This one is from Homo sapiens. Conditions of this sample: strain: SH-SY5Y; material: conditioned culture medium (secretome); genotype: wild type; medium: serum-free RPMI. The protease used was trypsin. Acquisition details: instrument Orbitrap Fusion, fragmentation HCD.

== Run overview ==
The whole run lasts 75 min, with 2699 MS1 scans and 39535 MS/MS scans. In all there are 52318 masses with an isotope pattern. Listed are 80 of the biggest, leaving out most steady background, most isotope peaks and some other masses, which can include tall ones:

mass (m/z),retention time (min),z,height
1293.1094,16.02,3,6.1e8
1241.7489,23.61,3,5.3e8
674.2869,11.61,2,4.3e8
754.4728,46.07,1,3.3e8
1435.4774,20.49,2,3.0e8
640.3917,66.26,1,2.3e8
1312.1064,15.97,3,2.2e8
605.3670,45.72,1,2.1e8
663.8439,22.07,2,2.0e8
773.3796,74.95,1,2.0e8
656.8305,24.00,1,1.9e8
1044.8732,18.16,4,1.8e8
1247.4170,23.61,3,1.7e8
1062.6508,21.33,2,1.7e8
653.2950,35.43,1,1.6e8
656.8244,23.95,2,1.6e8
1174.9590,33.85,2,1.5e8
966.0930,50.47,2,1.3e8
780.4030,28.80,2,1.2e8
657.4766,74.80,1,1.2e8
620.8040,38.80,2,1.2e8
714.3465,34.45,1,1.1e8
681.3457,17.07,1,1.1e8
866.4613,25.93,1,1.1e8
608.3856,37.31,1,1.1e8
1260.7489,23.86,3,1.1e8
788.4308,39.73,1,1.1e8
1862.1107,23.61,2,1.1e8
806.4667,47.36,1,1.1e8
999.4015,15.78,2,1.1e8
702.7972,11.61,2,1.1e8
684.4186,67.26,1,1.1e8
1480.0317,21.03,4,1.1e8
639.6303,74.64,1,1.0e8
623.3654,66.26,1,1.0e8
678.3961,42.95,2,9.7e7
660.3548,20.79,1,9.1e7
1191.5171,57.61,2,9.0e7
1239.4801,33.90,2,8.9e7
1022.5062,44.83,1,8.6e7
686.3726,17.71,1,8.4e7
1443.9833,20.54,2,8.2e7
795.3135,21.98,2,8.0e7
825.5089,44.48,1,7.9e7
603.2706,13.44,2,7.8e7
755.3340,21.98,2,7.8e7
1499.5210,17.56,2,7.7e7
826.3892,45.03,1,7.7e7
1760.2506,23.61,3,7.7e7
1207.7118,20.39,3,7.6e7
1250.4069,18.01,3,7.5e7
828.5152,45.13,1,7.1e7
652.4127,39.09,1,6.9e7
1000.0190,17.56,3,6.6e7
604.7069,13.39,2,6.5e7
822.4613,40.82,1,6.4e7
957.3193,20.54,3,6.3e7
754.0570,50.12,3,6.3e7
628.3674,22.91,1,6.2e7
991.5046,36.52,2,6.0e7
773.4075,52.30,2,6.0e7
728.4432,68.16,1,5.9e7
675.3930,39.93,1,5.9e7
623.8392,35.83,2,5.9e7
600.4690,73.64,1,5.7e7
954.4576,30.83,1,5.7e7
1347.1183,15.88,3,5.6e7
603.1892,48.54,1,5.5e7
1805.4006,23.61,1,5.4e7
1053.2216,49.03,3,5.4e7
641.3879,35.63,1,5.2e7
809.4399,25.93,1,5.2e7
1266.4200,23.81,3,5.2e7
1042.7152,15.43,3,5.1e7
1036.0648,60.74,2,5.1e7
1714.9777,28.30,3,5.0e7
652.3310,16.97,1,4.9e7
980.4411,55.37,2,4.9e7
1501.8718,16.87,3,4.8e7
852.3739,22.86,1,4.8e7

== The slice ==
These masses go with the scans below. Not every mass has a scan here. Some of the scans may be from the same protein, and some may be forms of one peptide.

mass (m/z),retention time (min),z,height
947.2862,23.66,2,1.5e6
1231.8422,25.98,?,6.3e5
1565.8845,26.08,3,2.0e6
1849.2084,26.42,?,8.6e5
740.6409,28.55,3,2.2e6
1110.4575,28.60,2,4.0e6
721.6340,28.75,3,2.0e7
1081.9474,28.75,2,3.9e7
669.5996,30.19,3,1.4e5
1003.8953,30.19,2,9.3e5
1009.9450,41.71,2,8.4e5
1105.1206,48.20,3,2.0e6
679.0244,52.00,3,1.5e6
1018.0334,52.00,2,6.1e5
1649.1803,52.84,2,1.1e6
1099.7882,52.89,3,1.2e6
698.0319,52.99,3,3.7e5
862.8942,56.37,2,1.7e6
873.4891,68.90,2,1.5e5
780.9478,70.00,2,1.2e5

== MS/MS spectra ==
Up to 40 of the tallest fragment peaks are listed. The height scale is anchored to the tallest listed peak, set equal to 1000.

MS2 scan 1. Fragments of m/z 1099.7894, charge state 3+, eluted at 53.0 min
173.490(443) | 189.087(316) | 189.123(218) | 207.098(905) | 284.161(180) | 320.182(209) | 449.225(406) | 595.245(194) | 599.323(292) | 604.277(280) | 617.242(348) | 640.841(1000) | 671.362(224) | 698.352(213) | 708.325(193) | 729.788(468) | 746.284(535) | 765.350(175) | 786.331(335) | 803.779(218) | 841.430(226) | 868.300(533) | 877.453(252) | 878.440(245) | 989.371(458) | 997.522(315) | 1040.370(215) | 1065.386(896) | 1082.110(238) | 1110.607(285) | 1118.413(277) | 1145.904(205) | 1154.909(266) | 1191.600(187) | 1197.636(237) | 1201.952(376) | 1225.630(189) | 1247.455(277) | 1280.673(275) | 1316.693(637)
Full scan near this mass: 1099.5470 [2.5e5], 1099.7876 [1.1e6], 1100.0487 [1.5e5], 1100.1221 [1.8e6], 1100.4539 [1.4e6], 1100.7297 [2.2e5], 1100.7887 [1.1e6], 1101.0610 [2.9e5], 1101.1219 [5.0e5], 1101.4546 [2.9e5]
Peak identities: {"y2 +ST": 207.098, "y3 +L": 320.182, "y4 +E": 449.225, "y8": 877.453, "y12": 1316.693, "b6": 617.242, "b7 +E": 746.284, "b10 +GGE": 989.371, "b11 +E": 1118.413, "b12 +E": 1247.455, "y2-H2O": 189.087}
Rank 1: EAEGTEEGGEEEDDEEMDPQTIDSLIELST (fairly confident, 90%)
Source protein: Neurosecretory protein VGF (VGF, O15240)

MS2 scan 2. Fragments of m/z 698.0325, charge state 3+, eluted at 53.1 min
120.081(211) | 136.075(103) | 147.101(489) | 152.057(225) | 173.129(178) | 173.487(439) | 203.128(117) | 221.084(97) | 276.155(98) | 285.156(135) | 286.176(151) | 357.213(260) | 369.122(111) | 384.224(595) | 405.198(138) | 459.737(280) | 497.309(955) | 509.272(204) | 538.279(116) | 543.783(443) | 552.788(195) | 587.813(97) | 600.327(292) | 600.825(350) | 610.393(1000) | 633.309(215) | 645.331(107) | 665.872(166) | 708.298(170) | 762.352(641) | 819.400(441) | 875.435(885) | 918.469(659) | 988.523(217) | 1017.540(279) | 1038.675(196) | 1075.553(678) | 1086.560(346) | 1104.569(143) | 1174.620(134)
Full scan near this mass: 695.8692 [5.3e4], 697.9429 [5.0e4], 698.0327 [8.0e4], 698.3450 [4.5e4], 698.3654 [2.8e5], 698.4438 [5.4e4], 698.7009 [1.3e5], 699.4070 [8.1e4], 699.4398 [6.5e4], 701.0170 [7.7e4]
Peak identities: {"y2 +EK": 276.155, "y3 +E": 405.198, "y5 +EV": 633.309, "y6 +E": 762.352, "y7 +I": 875.435, "y8 +I": 988.523, "y9 +S": 1075.553, "y9++": 538.279, "y10 +V": 1174.620, "y10++": 587.813, "b7": 819.400, "b8 +V": 918.469, "b8++": 459.737, "b9 +V": 1017.540, "b9++": 509.272, "b10 +S": 1104.569, "b10++": 552.788, "b12++ +II": 665.872, "b10-H2O": 1086.560, "b10-H2O++": 543.783, "b11-H2O++": 600.327, "internal VVS": 286.176, "b11-H2O++ iso1": 600.825}
Rank 1: LH[+57.0215]LPADDVVSIIEEVEEK (tentative, 50%)
Source protein: Neurosecretory protein VGF (VGF, O15240), if the peptide is right

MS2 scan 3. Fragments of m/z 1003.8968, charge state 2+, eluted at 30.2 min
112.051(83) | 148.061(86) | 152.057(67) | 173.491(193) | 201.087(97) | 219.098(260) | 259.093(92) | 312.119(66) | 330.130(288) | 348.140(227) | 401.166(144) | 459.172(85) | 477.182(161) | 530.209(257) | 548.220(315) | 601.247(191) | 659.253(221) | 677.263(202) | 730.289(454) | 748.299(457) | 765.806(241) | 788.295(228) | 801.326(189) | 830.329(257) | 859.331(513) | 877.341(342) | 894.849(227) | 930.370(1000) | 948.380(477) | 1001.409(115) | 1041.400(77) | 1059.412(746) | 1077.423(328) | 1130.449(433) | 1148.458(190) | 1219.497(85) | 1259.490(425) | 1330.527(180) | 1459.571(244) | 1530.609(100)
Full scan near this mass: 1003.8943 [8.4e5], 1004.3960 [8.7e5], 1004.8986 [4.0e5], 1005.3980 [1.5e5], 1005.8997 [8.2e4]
Peak identities: {"y1 +E": 148.061, "y2 +A": 219.098, "y3 +E": 348.140, "y4 +E": 477.182, "y5 +A": 548.220, "y6 +E": 677.263, "y7 +A": 748.299, "y8 +E": 877.341, "y9 +A": 948.380, "y10 +E": 1077.423, "y11 +A": 1148.458, "y12 +A": 1219.497, "b5": 530.209, "b6 +E": 659.253, "b7 +E": 788.295, "b8 +A": 859.331, "b9 +A": 930.370, "b10 +E": 1059.412, "b11 +A": 1130.449, "b12 +E": 1259.490, "b13 +A": 1330.527, "b14 +E": 1459.571, "b15 +A": 1530.609, "y2-H2O": 201.087, "y3-H2O": 330.130, "y4-H2O": 459.172, "y7-H2O": 730.289, "b10-H2O": 1041.400, "internal EE": 259.093, "internal EEAA": 401.166}
Rank 1: VGEEDEEAAEAEAEAEEAE (confident, 99%)
Source protein: Neurosecretory protein VGF (VGF, O15240)

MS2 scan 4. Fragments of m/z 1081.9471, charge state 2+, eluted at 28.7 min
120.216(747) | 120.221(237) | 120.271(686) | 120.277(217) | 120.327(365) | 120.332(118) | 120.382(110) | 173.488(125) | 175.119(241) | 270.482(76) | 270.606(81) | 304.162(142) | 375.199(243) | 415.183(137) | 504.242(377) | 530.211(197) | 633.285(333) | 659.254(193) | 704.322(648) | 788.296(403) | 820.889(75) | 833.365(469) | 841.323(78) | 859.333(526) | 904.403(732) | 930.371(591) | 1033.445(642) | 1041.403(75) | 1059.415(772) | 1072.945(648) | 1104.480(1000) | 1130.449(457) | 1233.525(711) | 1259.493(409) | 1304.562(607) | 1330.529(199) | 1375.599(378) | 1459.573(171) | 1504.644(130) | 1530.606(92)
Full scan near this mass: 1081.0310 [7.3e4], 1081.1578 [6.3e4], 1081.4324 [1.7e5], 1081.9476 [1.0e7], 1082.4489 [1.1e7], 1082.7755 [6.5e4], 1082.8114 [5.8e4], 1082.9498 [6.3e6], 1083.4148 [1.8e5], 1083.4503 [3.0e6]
Against scan 3, this peptide measures about 156.10 Da heavier. The peaks in common include scan 3's b8, b9, b10, b11, b12, b13, b14 and b15. Moved by the same mass: scan 3's y1 to 304.162 (y2 here), y2 to 375.199 (y3 here), y3 to 504.242 (y4 here), y4 to 633.285 (y5 here), y5 to 704.322 (y6 here).
Peak identities: {"y1 +R": 175.119, "y2 +E": 304.162, "y3 +A": 375.199, "y4 +E": 504.242, "y5 +E": 633.285, "y6 +A": 704.322, "y7 +E": 833.365, "y8 +A": 904.403, "y9 +E": 1033.445, "y10 +A": 1104.480, "y11 +E": 1233.525, "y12 +A": 1304.562, "y13 +A": 1375.599, "y14 +E": 1504.644, "b4": 415.183, "b5 +D": 530.211, "b6 +E": 659.254, "b7 +E": 788.296, "b8 +A": 859.333, "b9 +A": 930.371, "b10 +E": 1059.415, "b11 +A": 1130.449, "b12 +E": 1259.493, "b13 +A": 1330.529, "b14 +E": 1459.573, "b15 +A": 1530.606, "b8-H2O": 841.323, "b10-H2O": 1041.403, "p-H2O++": 1072.945}
Rank 1: VGEEDEEAAEAEAEAEEAER (confident, 99%)
Source protein: Neurosecretory protein VGF (VGF, O15240)

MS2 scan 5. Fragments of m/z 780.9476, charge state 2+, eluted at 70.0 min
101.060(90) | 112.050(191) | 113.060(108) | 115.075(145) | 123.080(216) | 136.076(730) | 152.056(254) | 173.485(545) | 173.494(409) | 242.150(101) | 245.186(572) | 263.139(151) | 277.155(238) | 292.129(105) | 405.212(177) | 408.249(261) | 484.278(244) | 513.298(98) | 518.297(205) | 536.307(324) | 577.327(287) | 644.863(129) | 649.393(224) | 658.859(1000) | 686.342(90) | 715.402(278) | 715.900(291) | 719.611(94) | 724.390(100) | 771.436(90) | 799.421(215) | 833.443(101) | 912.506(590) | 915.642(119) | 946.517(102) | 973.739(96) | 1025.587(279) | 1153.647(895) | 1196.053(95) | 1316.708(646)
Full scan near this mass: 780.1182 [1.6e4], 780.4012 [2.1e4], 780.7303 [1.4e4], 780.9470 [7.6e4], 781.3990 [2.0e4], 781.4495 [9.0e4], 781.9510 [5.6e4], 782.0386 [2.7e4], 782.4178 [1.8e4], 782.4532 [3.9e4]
Peak identities: {"y2 +LL": 245.186, "y3 +Y": 408.249, "y4 +Q": 536.307, "y5 +L": 649.393, "b5": 484.278, "b7 +SD": 686.342, "b8 +L": 799.421, "b9 +L": 912.506, "b10 +L": 1025.587, "b11 +Q": 1153.647, "b12 +Y": 1316.708, "y4-H2O": 518.297, "internal LQ": 242.150, "internal YL": 277.155, "internal QY": 292.129, "internal LQY": 405.212, "Imm-Y": 136.076}
Rank 1: LADLASDLLLQYLL (confident, 99%)
Source protein: Neurosecretory protein VGF (VGF, O15240)

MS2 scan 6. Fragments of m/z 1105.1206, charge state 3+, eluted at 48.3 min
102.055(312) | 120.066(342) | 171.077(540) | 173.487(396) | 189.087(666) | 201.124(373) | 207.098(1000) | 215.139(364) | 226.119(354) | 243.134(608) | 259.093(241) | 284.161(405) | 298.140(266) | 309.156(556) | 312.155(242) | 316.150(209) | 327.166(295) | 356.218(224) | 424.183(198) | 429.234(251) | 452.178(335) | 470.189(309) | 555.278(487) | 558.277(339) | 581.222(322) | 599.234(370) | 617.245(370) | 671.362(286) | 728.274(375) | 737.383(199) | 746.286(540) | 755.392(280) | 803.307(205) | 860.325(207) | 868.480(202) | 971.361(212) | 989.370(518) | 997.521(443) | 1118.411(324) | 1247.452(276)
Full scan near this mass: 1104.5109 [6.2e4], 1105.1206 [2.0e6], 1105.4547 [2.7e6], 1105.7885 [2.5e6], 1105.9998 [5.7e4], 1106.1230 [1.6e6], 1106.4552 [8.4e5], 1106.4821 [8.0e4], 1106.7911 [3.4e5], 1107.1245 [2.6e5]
Compared with scan 1, this peptide measures about 15.99 Da heavier. The peaks in common include that scan's b6, b7, b10, b11, b12 and y2.
Peak identities: {"y1 +T": 120.066, "y2 +S": 207.098, "b6": 617.245, "b7 +E": 746.286, "b8 +G": 803.307, "b9 +G": 860.325, "b10 +E": 989.370, "b11 +E": 1118.411, "b12 +E": 1247.452, "y2-H2O": 189.087, "b5-H2O": 470.189, "b6-H2O": 599.234, "b7-H2O": 728.274, "b10-H2O": 971.361, "a1": 102.055, "internal SL": 201.124, "internal TI": 215.139, "internal PQ": 226.119, "internal IE": 243.134, "internal EE": 259.093, "internal IDS-H2O": 298.140, "internal PQT-H2O": 309.156, "internal IDS": 316.150, "internal PQT": 327.166, "internal LIE": 356.218, "internal IDSL": 429.234, "internal PQTID": 555.278}
Rank 1: EAEGTEEGGEEEDDEEM[+15.9949]DPQTIDSLIELST (fairly confident, 90%)
Source protein: Neurosecretory protein VGF (VGF, O15240)

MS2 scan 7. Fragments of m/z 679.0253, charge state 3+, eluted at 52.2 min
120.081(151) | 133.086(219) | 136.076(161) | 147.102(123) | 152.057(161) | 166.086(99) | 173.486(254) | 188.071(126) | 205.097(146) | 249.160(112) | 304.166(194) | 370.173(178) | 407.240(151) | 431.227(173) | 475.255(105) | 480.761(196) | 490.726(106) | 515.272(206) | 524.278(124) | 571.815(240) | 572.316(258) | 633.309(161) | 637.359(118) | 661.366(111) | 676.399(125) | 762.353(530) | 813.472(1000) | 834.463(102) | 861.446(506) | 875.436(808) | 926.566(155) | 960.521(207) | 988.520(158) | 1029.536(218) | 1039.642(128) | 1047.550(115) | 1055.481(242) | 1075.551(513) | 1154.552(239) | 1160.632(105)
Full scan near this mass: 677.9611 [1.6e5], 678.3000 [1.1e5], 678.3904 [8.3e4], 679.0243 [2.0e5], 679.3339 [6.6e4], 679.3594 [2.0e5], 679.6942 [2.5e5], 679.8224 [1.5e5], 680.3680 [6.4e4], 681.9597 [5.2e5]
Peak identities: {"y5": 633.309, "y6 +E": 762.353, "y7 +I": 875.436, "y8 +I": 988.520, "y9 +S": 1075.551, "b8": 861.446, "b8++": 431.227, "b9 +V": 960.521, "b9++": 480.761, "b10 +S": 1047.550, "b10++": 524.278, "b11 +I": 1160.632, "b12++ +I": 637.359, "b10-H2O": 1029.536, "b10-H2O++": 515.272, "b11-H2O++": 571.815, "b11-H2O++ iso1": 572.316}
Rank 1: LHLPADDVVSIIEEVEEK (fairly confident, 90%)
Source protein: Neurosecretory protein VGF (VGF, O15240)

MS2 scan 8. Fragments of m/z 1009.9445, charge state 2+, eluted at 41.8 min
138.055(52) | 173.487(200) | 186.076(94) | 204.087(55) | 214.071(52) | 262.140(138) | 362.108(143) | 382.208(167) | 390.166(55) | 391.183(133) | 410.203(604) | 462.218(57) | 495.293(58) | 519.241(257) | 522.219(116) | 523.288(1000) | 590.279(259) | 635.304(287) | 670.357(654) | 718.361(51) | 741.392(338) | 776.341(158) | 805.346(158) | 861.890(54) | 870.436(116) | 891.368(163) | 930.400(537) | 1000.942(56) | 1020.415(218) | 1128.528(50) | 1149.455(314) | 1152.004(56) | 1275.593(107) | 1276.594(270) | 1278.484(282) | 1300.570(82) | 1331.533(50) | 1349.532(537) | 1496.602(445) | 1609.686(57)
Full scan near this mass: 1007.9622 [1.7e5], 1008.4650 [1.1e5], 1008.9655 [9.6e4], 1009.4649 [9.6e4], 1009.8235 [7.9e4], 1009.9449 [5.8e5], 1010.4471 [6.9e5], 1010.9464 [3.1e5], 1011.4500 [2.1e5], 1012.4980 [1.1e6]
Peak identities: {"y2 +DK": 262.140, "y3 +E": 391.183, "y4 +A": 462.218, "y5 +G": 519.241, "y6 +A": 590.279, "y8 +GE": 776.341, "y9 +D": 891.368, "y10 +E": 1020.415, "y11 +E": 1149.455, "y13 +AE": 1349.532, "y14 +F": 1496.602, "y15 +L": 1609.686, "y15++": 805.346, "y16++ +L": 861.890, "b4": 410.203, "b5 +L": 523.288, "b6 +F": 670.357, "b7 +A": 741.392, "b8 +E": 870.436, "b10 +EE": 1128.528, "b12 +DG": 1300.570, "y13-H2O": 1331.533, "a4": 382.208, "a5": 495.293, "p-H2O++": 1000.942}
Rank 1: [-17.0265]-QNALLFAEEEDGEAGAEDK (confident, 99%)
Source protein: Neurosecretory protein VGF (VGF, O15240)

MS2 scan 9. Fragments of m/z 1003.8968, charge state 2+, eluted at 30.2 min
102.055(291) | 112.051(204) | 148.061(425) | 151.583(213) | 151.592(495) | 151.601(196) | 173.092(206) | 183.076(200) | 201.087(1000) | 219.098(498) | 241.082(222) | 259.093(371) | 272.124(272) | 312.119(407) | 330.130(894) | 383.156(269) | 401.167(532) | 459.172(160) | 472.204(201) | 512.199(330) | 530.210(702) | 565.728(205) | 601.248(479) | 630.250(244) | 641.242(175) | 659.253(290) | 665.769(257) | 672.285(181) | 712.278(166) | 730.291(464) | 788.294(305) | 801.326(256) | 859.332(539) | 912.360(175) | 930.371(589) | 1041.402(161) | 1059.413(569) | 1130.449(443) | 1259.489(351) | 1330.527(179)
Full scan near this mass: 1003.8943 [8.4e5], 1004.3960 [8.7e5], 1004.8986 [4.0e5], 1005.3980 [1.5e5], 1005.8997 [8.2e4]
Same precursor as scan 3 and at about the same time. Recurring here: that scan's b8, b9, b10, b11, b12, b13, y1 and y2.
Peak identities: {"y1 +E": 148.061, "y2 +A": 219.098, "b5": 530.210, "b6 +E": 659.253, "b7 +E": 788.294, "b8 +A": 859.332, "b9 +A": 930.371, "b10 +E": 1059.413, "b11 +A": 1130.449, "b12 +E": 1259.489, "b13 +A": 1330.527, "y2-H2O": 201.087, "y3-H2O": 330.130, "y4-H2O": 459.172, "y7-H2O": 730.291, "b5-H2O": 512.199, "b6-H2O": 641.242, "b9-H2O": 912.360, "b10-H2O": 1041.402, "internal EE-H2O": 241.082, "internal EE": 259.093, "internal EAA": 272.124, "internal EEAA": 401.167, "Imm-E": 102.055}
Rank 1: VGEEDEEAAEAEAEAEEAE (confident, 99%)
Source protein: Neurosecretory protein VGF (VGF, O15240)

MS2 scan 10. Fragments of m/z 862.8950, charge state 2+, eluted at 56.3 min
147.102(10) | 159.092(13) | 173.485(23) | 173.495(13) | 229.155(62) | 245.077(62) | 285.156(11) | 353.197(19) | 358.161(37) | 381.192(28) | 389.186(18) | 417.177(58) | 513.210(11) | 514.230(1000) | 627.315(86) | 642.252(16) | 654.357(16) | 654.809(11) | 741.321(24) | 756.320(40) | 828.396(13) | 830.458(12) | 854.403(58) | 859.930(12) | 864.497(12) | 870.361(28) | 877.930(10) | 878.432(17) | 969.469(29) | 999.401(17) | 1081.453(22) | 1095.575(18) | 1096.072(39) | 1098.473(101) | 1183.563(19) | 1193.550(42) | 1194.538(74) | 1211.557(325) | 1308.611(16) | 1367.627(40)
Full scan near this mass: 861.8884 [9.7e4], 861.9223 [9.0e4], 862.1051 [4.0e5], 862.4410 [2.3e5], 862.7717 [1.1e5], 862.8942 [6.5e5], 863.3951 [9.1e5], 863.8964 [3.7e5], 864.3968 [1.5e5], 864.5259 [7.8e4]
Peak identities: {"y3 +PWD": 417.177, "y4 +P": 514.230, "y5 +L": 627.315, "y8 +NEV": 969.469, "y11 +PDW": 1367.627, "b2 +DE": 245.077, "b3 +L": 358.161, "b6 +PDW": 756.320, "b7 +N": 870.361, "b8 +E": 999.401, "b9 +V": 1098.473, "b10 +L": 1211.557, "b11 +P": 1308.611, "b9-NH3": 1081.453, "b10-H2O": 1193.550, "b10-NH3": 1194.538, "a10": 1183.563, "internal PPW": 381.192, "internal PDWN": 513.210, "internal PDWNE": 642.252, "internal PDWNEV": 741.321, "Imm-W": 159.092}
Rank 1: DELPDWNEVLPPWD (confident, 99%)
Source protein: Neurosecretory protein VGF (VGF, O15240)

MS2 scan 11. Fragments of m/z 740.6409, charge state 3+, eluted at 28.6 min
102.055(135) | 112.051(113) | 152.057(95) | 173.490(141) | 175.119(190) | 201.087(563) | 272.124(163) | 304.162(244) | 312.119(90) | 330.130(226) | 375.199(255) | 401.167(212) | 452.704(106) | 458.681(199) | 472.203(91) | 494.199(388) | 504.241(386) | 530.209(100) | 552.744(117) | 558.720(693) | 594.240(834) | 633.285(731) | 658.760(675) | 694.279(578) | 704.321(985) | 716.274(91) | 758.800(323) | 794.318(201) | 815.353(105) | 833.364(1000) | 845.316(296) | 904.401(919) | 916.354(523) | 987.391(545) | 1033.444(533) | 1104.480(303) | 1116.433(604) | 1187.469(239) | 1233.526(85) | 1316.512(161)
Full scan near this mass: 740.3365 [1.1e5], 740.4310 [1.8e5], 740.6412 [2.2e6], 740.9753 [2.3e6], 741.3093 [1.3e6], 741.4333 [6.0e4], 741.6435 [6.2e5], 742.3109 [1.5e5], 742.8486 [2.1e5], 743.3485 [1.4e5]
Peak identities: {"y1 +R": 175.119, "y2 +E": 304.162, "y3 +A": 375.199, "y4 +E": 504.241, "y5 +E": 633.285, "y6 +A": 704.321, "y7 +E": 833.364, "y8 +A": 904.401, "y8++": 452.704, "y9 +E": 1033.444, "y10 +A": 1104.480, "y10++": 552.744, "y11 +E": 1233.526, "b5": 530.209, "b6 +E[+57.0215]": 716.274, "b7 +E": 845.316, "b8 +A": 916.354, "b9 +A": 987.391, "b10 +E": 1116.433, "b11 +A": 1187.469, "b12 +E": 1316.512, "y7-H2O": 815.353, "internal EA": 201.087, "internal EAA": 272.124, "internal EAE-H2O": 312.119, "internal EAE": 330.130, "internal EAAE": 401.167, "Imm-E": 102.055}
Rank 1: VGEEDE[+57.0215]EAAEAEAEAEEAER (doubtful, 15%); alternatively VGE[+57.0215]EDEEAAEAEAEAEEAER (doubtful, 15%); alternatively VGEE[+57.0215]DEEAAEAEAEAEEAER (doubtful, 15%); alternatively VGEEDEE[+57.0215]AAEAEAEAEEAER (doubtful, 5%)
Source protein: Neurosecretory protein VGF (VGF, O15240), if the peptide is right

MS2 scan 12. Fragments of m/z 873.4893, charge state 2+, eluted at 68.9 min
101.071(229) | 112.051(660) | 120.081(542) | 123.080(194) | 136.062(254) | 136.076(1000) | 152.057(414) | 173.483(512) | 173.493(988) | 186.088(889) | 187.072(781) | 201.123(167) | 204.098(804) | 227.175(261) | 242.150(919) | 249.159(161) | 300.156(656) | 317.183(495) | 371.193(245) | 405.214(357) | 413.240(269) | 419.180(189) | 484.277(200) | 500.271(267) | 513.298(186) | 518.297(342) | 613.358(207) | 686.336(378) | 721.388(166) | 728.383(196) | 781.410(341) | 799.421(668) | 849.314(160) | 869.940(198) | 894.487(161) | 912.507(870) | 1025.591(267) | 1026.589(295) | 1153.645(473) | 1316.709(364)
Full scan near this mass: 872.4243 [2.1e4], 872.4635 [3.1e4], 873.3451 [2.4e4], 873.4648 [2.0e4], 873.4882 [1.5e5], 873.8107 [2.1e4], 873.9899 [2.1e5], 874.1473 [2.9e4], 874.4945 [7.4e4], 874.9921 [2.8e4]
Relative to scan 5, the neutral mass is about 185.08 Da heavier. Recurring here: scan 5's b5, b7, b8, b9, b10, b11 and b12. Shifted by that mass: that scan's y4 to 721.388 (y6 here).
Peak identities: {"y2 +QG": 204.098, "y3 +L": 317.183, "y6 +QYL": 721.388, "b3 +LAD": 300.156, "b4 +L": 413.240, "b5 +A": 484.277, "b7 +SD": 686.336, "b8 +L": 799.421, "b9 +L": 912.507, "b10 +L": 1025.591, "b11 +Q": 1153.645, "b12 +Y": 1316.709, "y2-H2O": 186.088, "y2-NH3": 187.072, "b8-H2O": 781.410, "b9-H2O": 894.487, "internal LL": 227.175, "internal LQ": 242.150, "internal ADLA": 371.193, "internal LQY": 405.214, "internal LLQY": 518.297, "Imm-Q": 101.071, "Imm-Y": 136.076, "b10 iso1": 1026.589}
Rank 1: LADLASDLLLQYLLQG (confident, 99%)
Source protein: Neurosecretory protein VGF (VGF, O15240)

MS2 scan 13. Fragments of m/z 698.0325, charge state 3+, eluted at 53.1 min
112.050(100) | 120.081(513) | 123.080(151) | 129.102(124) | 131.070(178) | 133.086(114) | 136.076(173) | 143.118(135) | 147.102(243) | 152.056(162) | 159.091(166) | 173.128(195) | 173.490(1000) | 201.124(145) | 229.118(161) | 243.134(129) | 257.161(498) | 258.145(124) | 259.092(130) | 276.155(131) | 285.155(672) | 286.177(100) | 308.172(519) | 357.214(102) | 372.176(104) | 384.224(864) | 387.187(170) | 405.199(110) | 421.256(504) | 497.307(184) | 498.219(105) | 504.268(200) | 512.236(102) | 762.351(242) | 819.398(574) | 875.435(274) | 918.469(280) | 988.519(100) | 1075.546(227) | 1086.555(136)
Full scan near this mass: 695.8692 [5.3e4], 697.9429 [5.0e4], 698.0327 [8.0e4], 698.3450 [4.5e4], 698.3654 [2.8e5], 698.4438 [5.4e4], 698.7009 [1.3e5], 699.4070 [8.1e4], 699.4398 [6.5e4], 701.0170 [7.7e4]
Compared with scan 7, this peptide measures about 57.02 Da heavier. Recurring here: scan 7's y6, y7, y8 and y9. Shifted by that mass: scan 7's b8 to 918.469.
Peak identities: {"y2 +EK": 276.155, "y3 +E": 405.199, "y4 +V": 504.268, "y6 +EE": 762.351, "y7 +I": 875.435, "y8 +I": 988.519, "y9 +S": 1075.546, "b2 +[+57.0215]-LH": 308.172, "b3 +L": 421.256, "b7": 819.398, "b8 +V": 918.469, "y1-H2O": 129.102, "y2-H2O": 258.145, "y3-H2O": 387.187, "b10-H2O": 1086.555, "a1": 143.118, "internal VVS": 286.177, "internal IEE": 372.176, "internal PADDV": 498.219}
Rank 1: [+57.0215]-LHLPADDVVSIIEEVEEK (tentative, 55%); alternatively LH[+57.0215]LPADDVVSIIEEVEEK (doubtful, 15%)
Source protein: Neurosecretory protein VGF (VGF, O15240), if the peptide is right

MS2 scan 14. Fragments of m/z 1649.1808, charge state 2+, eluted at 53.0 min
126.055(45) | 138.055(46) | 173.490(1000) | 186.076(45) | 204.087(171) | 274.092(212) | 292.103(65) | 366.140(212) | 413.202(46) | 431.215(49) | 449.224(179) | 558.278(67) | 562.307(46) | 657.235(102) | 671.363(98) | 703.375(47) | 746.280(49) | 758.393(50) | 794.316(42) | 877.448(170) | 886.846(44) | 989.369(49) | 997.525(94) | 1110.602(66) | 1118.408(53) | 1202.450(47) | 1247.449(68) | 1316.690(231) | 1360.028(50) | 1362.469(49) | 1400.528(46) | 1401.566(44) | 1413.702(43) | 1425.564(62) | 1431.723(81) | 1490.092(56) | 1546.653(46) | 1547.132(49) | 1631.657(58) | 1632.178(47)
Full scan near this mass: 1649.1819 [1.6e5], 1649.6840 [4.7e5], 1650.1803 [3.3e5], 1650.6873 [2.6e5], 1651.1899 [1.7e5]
Same neutral mass as scan 1, in a different charge state and at about the same time. Shared peaks include scan 1's b7, b10, b11, b12, y4, y8 and y12.
Peak identities: {"y4": 449.224, "y5 +I": 562.307, "y8 +DSL": 877.448, "y12": 1316.690, "y13 +D": 1431.723, "b7": 746.280, "b10 +GGE": 989.369, "b11 +E": 1118.408, "b12 +E": 1247.449, "b13 +D": 1362.469, "y4-H2O": 431.215, "y13-H2O": 1413.702}
Rank 1: EAEGTEEGGEEEDDEEMDPQTIDSLIELST (fairly confident, 90%)
Source protein: Neurosecretory protein VGF (VGF, O15240)

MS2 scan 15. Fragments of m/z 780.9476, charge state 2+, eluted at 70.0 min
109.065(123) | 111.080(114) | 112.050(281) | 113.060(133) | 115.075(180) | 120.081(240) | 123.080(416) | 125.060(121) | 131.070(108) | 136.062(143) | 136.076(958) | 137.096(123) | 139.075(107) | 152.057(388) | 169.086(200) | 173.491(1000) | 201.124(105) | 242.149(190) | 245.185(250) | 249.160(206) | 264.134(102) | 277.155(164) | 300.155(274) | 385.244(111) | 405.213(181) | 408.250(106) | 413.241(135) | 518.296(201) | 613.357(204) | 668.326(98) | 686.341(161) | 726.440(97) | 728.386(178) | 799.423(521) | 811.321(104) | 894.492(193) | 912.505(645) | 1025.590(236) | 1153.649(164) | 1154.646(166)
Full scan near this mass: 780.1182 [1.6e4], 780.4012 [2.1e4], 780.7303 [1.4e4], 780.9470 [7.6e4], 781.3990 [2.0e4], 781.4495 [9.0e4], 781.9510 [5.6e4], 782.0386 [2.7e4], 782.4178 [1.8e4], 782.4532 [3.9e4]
The same precursor as scan 5 and at about the same time. Recurring here: scan 5's b7, b8, b9, b10, b11, y2 and y3.
Peak identities: {"y2 +LL": 245.185, "y3 +Y": 408.250, "b3 +LAD": 300.155, "b4 +L": 413.241, "b7 +ASD": 686.341, "b8 +L": 799.423, "b9 +L": 912.505, "b10 +L": 1025.590, "b11 +Q": 1153.649, "y4-H2O": 518.296, "b7-H2O": 668.326, "b9-H2O": 894.492, "a4": 385.244, "internal LQY": 405.213, "Imm-Y": 136.076, "b11 iso1": 1154.646}
Rank 1: LADLASDLLLQYLL (confident, 99%)
Source protein: Neurosecretory protein VGF (VGF, O15240)

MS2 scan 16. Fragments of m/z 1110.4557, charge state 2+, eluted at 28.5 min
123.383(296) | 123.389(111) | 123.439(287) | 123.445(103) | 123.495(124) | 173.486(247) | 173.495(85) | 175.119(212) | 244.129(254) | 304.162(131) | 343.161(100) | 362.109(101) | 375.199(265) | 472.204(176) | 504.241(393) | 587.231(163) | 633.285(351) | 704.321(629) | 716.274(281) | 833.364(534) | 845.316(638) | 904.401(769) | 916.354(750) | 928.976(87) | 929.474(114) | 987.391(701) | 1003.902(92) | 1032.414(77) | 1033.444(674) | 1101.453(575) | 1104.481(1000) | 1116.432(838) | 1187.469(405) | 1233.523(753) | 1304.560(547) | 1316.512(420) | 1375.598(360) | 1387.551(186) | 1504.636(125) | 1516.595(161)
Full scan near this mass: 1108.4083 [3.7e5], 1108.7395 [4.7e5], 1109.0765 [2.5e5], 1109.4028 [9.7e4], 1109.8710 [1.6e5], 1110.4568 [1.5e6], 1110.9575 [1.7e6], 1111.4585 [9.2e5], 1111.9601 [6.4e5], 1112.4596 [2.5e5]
Compared with scan 4, this peptide measures about 57.02 Da heavier. Shared peaks include that scan's y7, y8, y9, y10, y11, y12, y13 and y14. Moved by the same mass: that scan's b4 to 472.204, b5 to 587.231, b6 to 716.274, b7 to 845.316, b8 to 916.354.
Peak identities: {"y1 +R": 175.119, "y2 +E": 304.162, "y3 +A": 375.199, "y4 +E": 504.241, "y5 +E": 633.285, "y6 +A": 704.321, "y7 +E": 833.364, "y8 +A": 904.401, "y9 +E": 1033.444, "y10 +A": 1104.481, "y11 +E": 1233.523, "y12 +A": 1304.560, "y13 +A": 1375.598, "y14 +E": 1504.636, "y18++": 1003.902, "y19++ +G": 1032.414, "b3 +[+57.0215]-VGE": 343.161, "b4 +E": 472.204, "b5 +D": 587.231, "b6 +E": 716.274, "b7 +E": 845.316, "b8 +A": 916.354, "b9 +A": 987.391, "b10 +E": 1116.432, "b11 +A": 1187.469, "b12 +E": 1316.512, "b13 +A": 1387.551, "b14 +E": 1516.595, "p-H2O++": 1101.453}
Rank 1: [+57.0215]-VGEEDEEAAEAEAEAEEAER (fairly confident, 85%)
Source protein: Neurosecretory protein VGF (VGF, O15240)

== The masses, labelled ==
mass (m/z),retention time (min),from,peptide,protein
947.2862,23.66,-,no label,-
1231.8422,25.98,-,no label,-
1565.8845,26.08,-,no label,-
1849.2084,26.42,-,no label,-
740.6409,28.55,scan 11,VGEEDE[+57.0215]EAAEAEAEAEEAER (only a guess),"VGF, if the peptide is right"
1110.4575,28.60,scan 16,[+57.0215]-VGEEDEEAAEAEAEAEEAER,VGF
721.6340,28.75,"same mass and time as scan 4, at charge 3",VGEEDEEAAEAEAEAEEAER,VGF
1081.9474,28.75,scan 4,VGEEDEEAAEAEAEAEEAER,VGF
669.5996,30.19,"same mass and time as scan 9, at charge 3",VGEEDEEAAEAEAEAEEAE,VGF
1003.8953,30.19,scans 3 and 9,VGEEDEEAAEAEAEAEEAE,VGF
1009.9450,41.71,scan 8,[-17.0265]-QNALLFAEEEDGEAGAEDK,VGF
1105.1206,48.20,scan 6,EAEGTEEGGEEEDDEEM[+15.9949]DPQTIDSLIELST,VGF
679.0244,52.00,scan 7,LHLPADDVVSIIEEVEEK,VGF
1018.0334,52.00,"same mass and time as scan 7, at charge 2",LHLPADDVVSIIEEVEEK,VGF
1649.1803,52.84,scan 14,EAEGTEEGGEEEDDEEMDPQTIDSLIELST,VGF
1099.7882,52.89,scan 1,EAEGTEEGGEEEDDEEMDPQTIDSLIELST,VGF
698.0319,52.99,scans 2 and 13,[+57.0215]-LHLPADDVVSIIEEVEEK (uncertain),"VGF, if the peptide is right"
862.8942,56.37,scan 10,DELPDWNEVLPPWD,VGF
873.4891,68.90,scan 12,LADLASDLLLQYLLQG,VGF
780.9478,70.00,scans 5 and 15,LADLASDLLLQYLL,VGF

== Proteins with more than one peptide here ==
- Scans 1, 3, 4, 5, 6, 7, 8, 9, 10, 12, 14, 15 and 16: 8 peptides of Neurosecretory protein VGF (VGF, O15240). These scans cover residues 324-339, 378-397, 400-418, 431-460, 462-479 and 518-531 of its 615 residues. Scans 2, 11 and 13 may belong here too.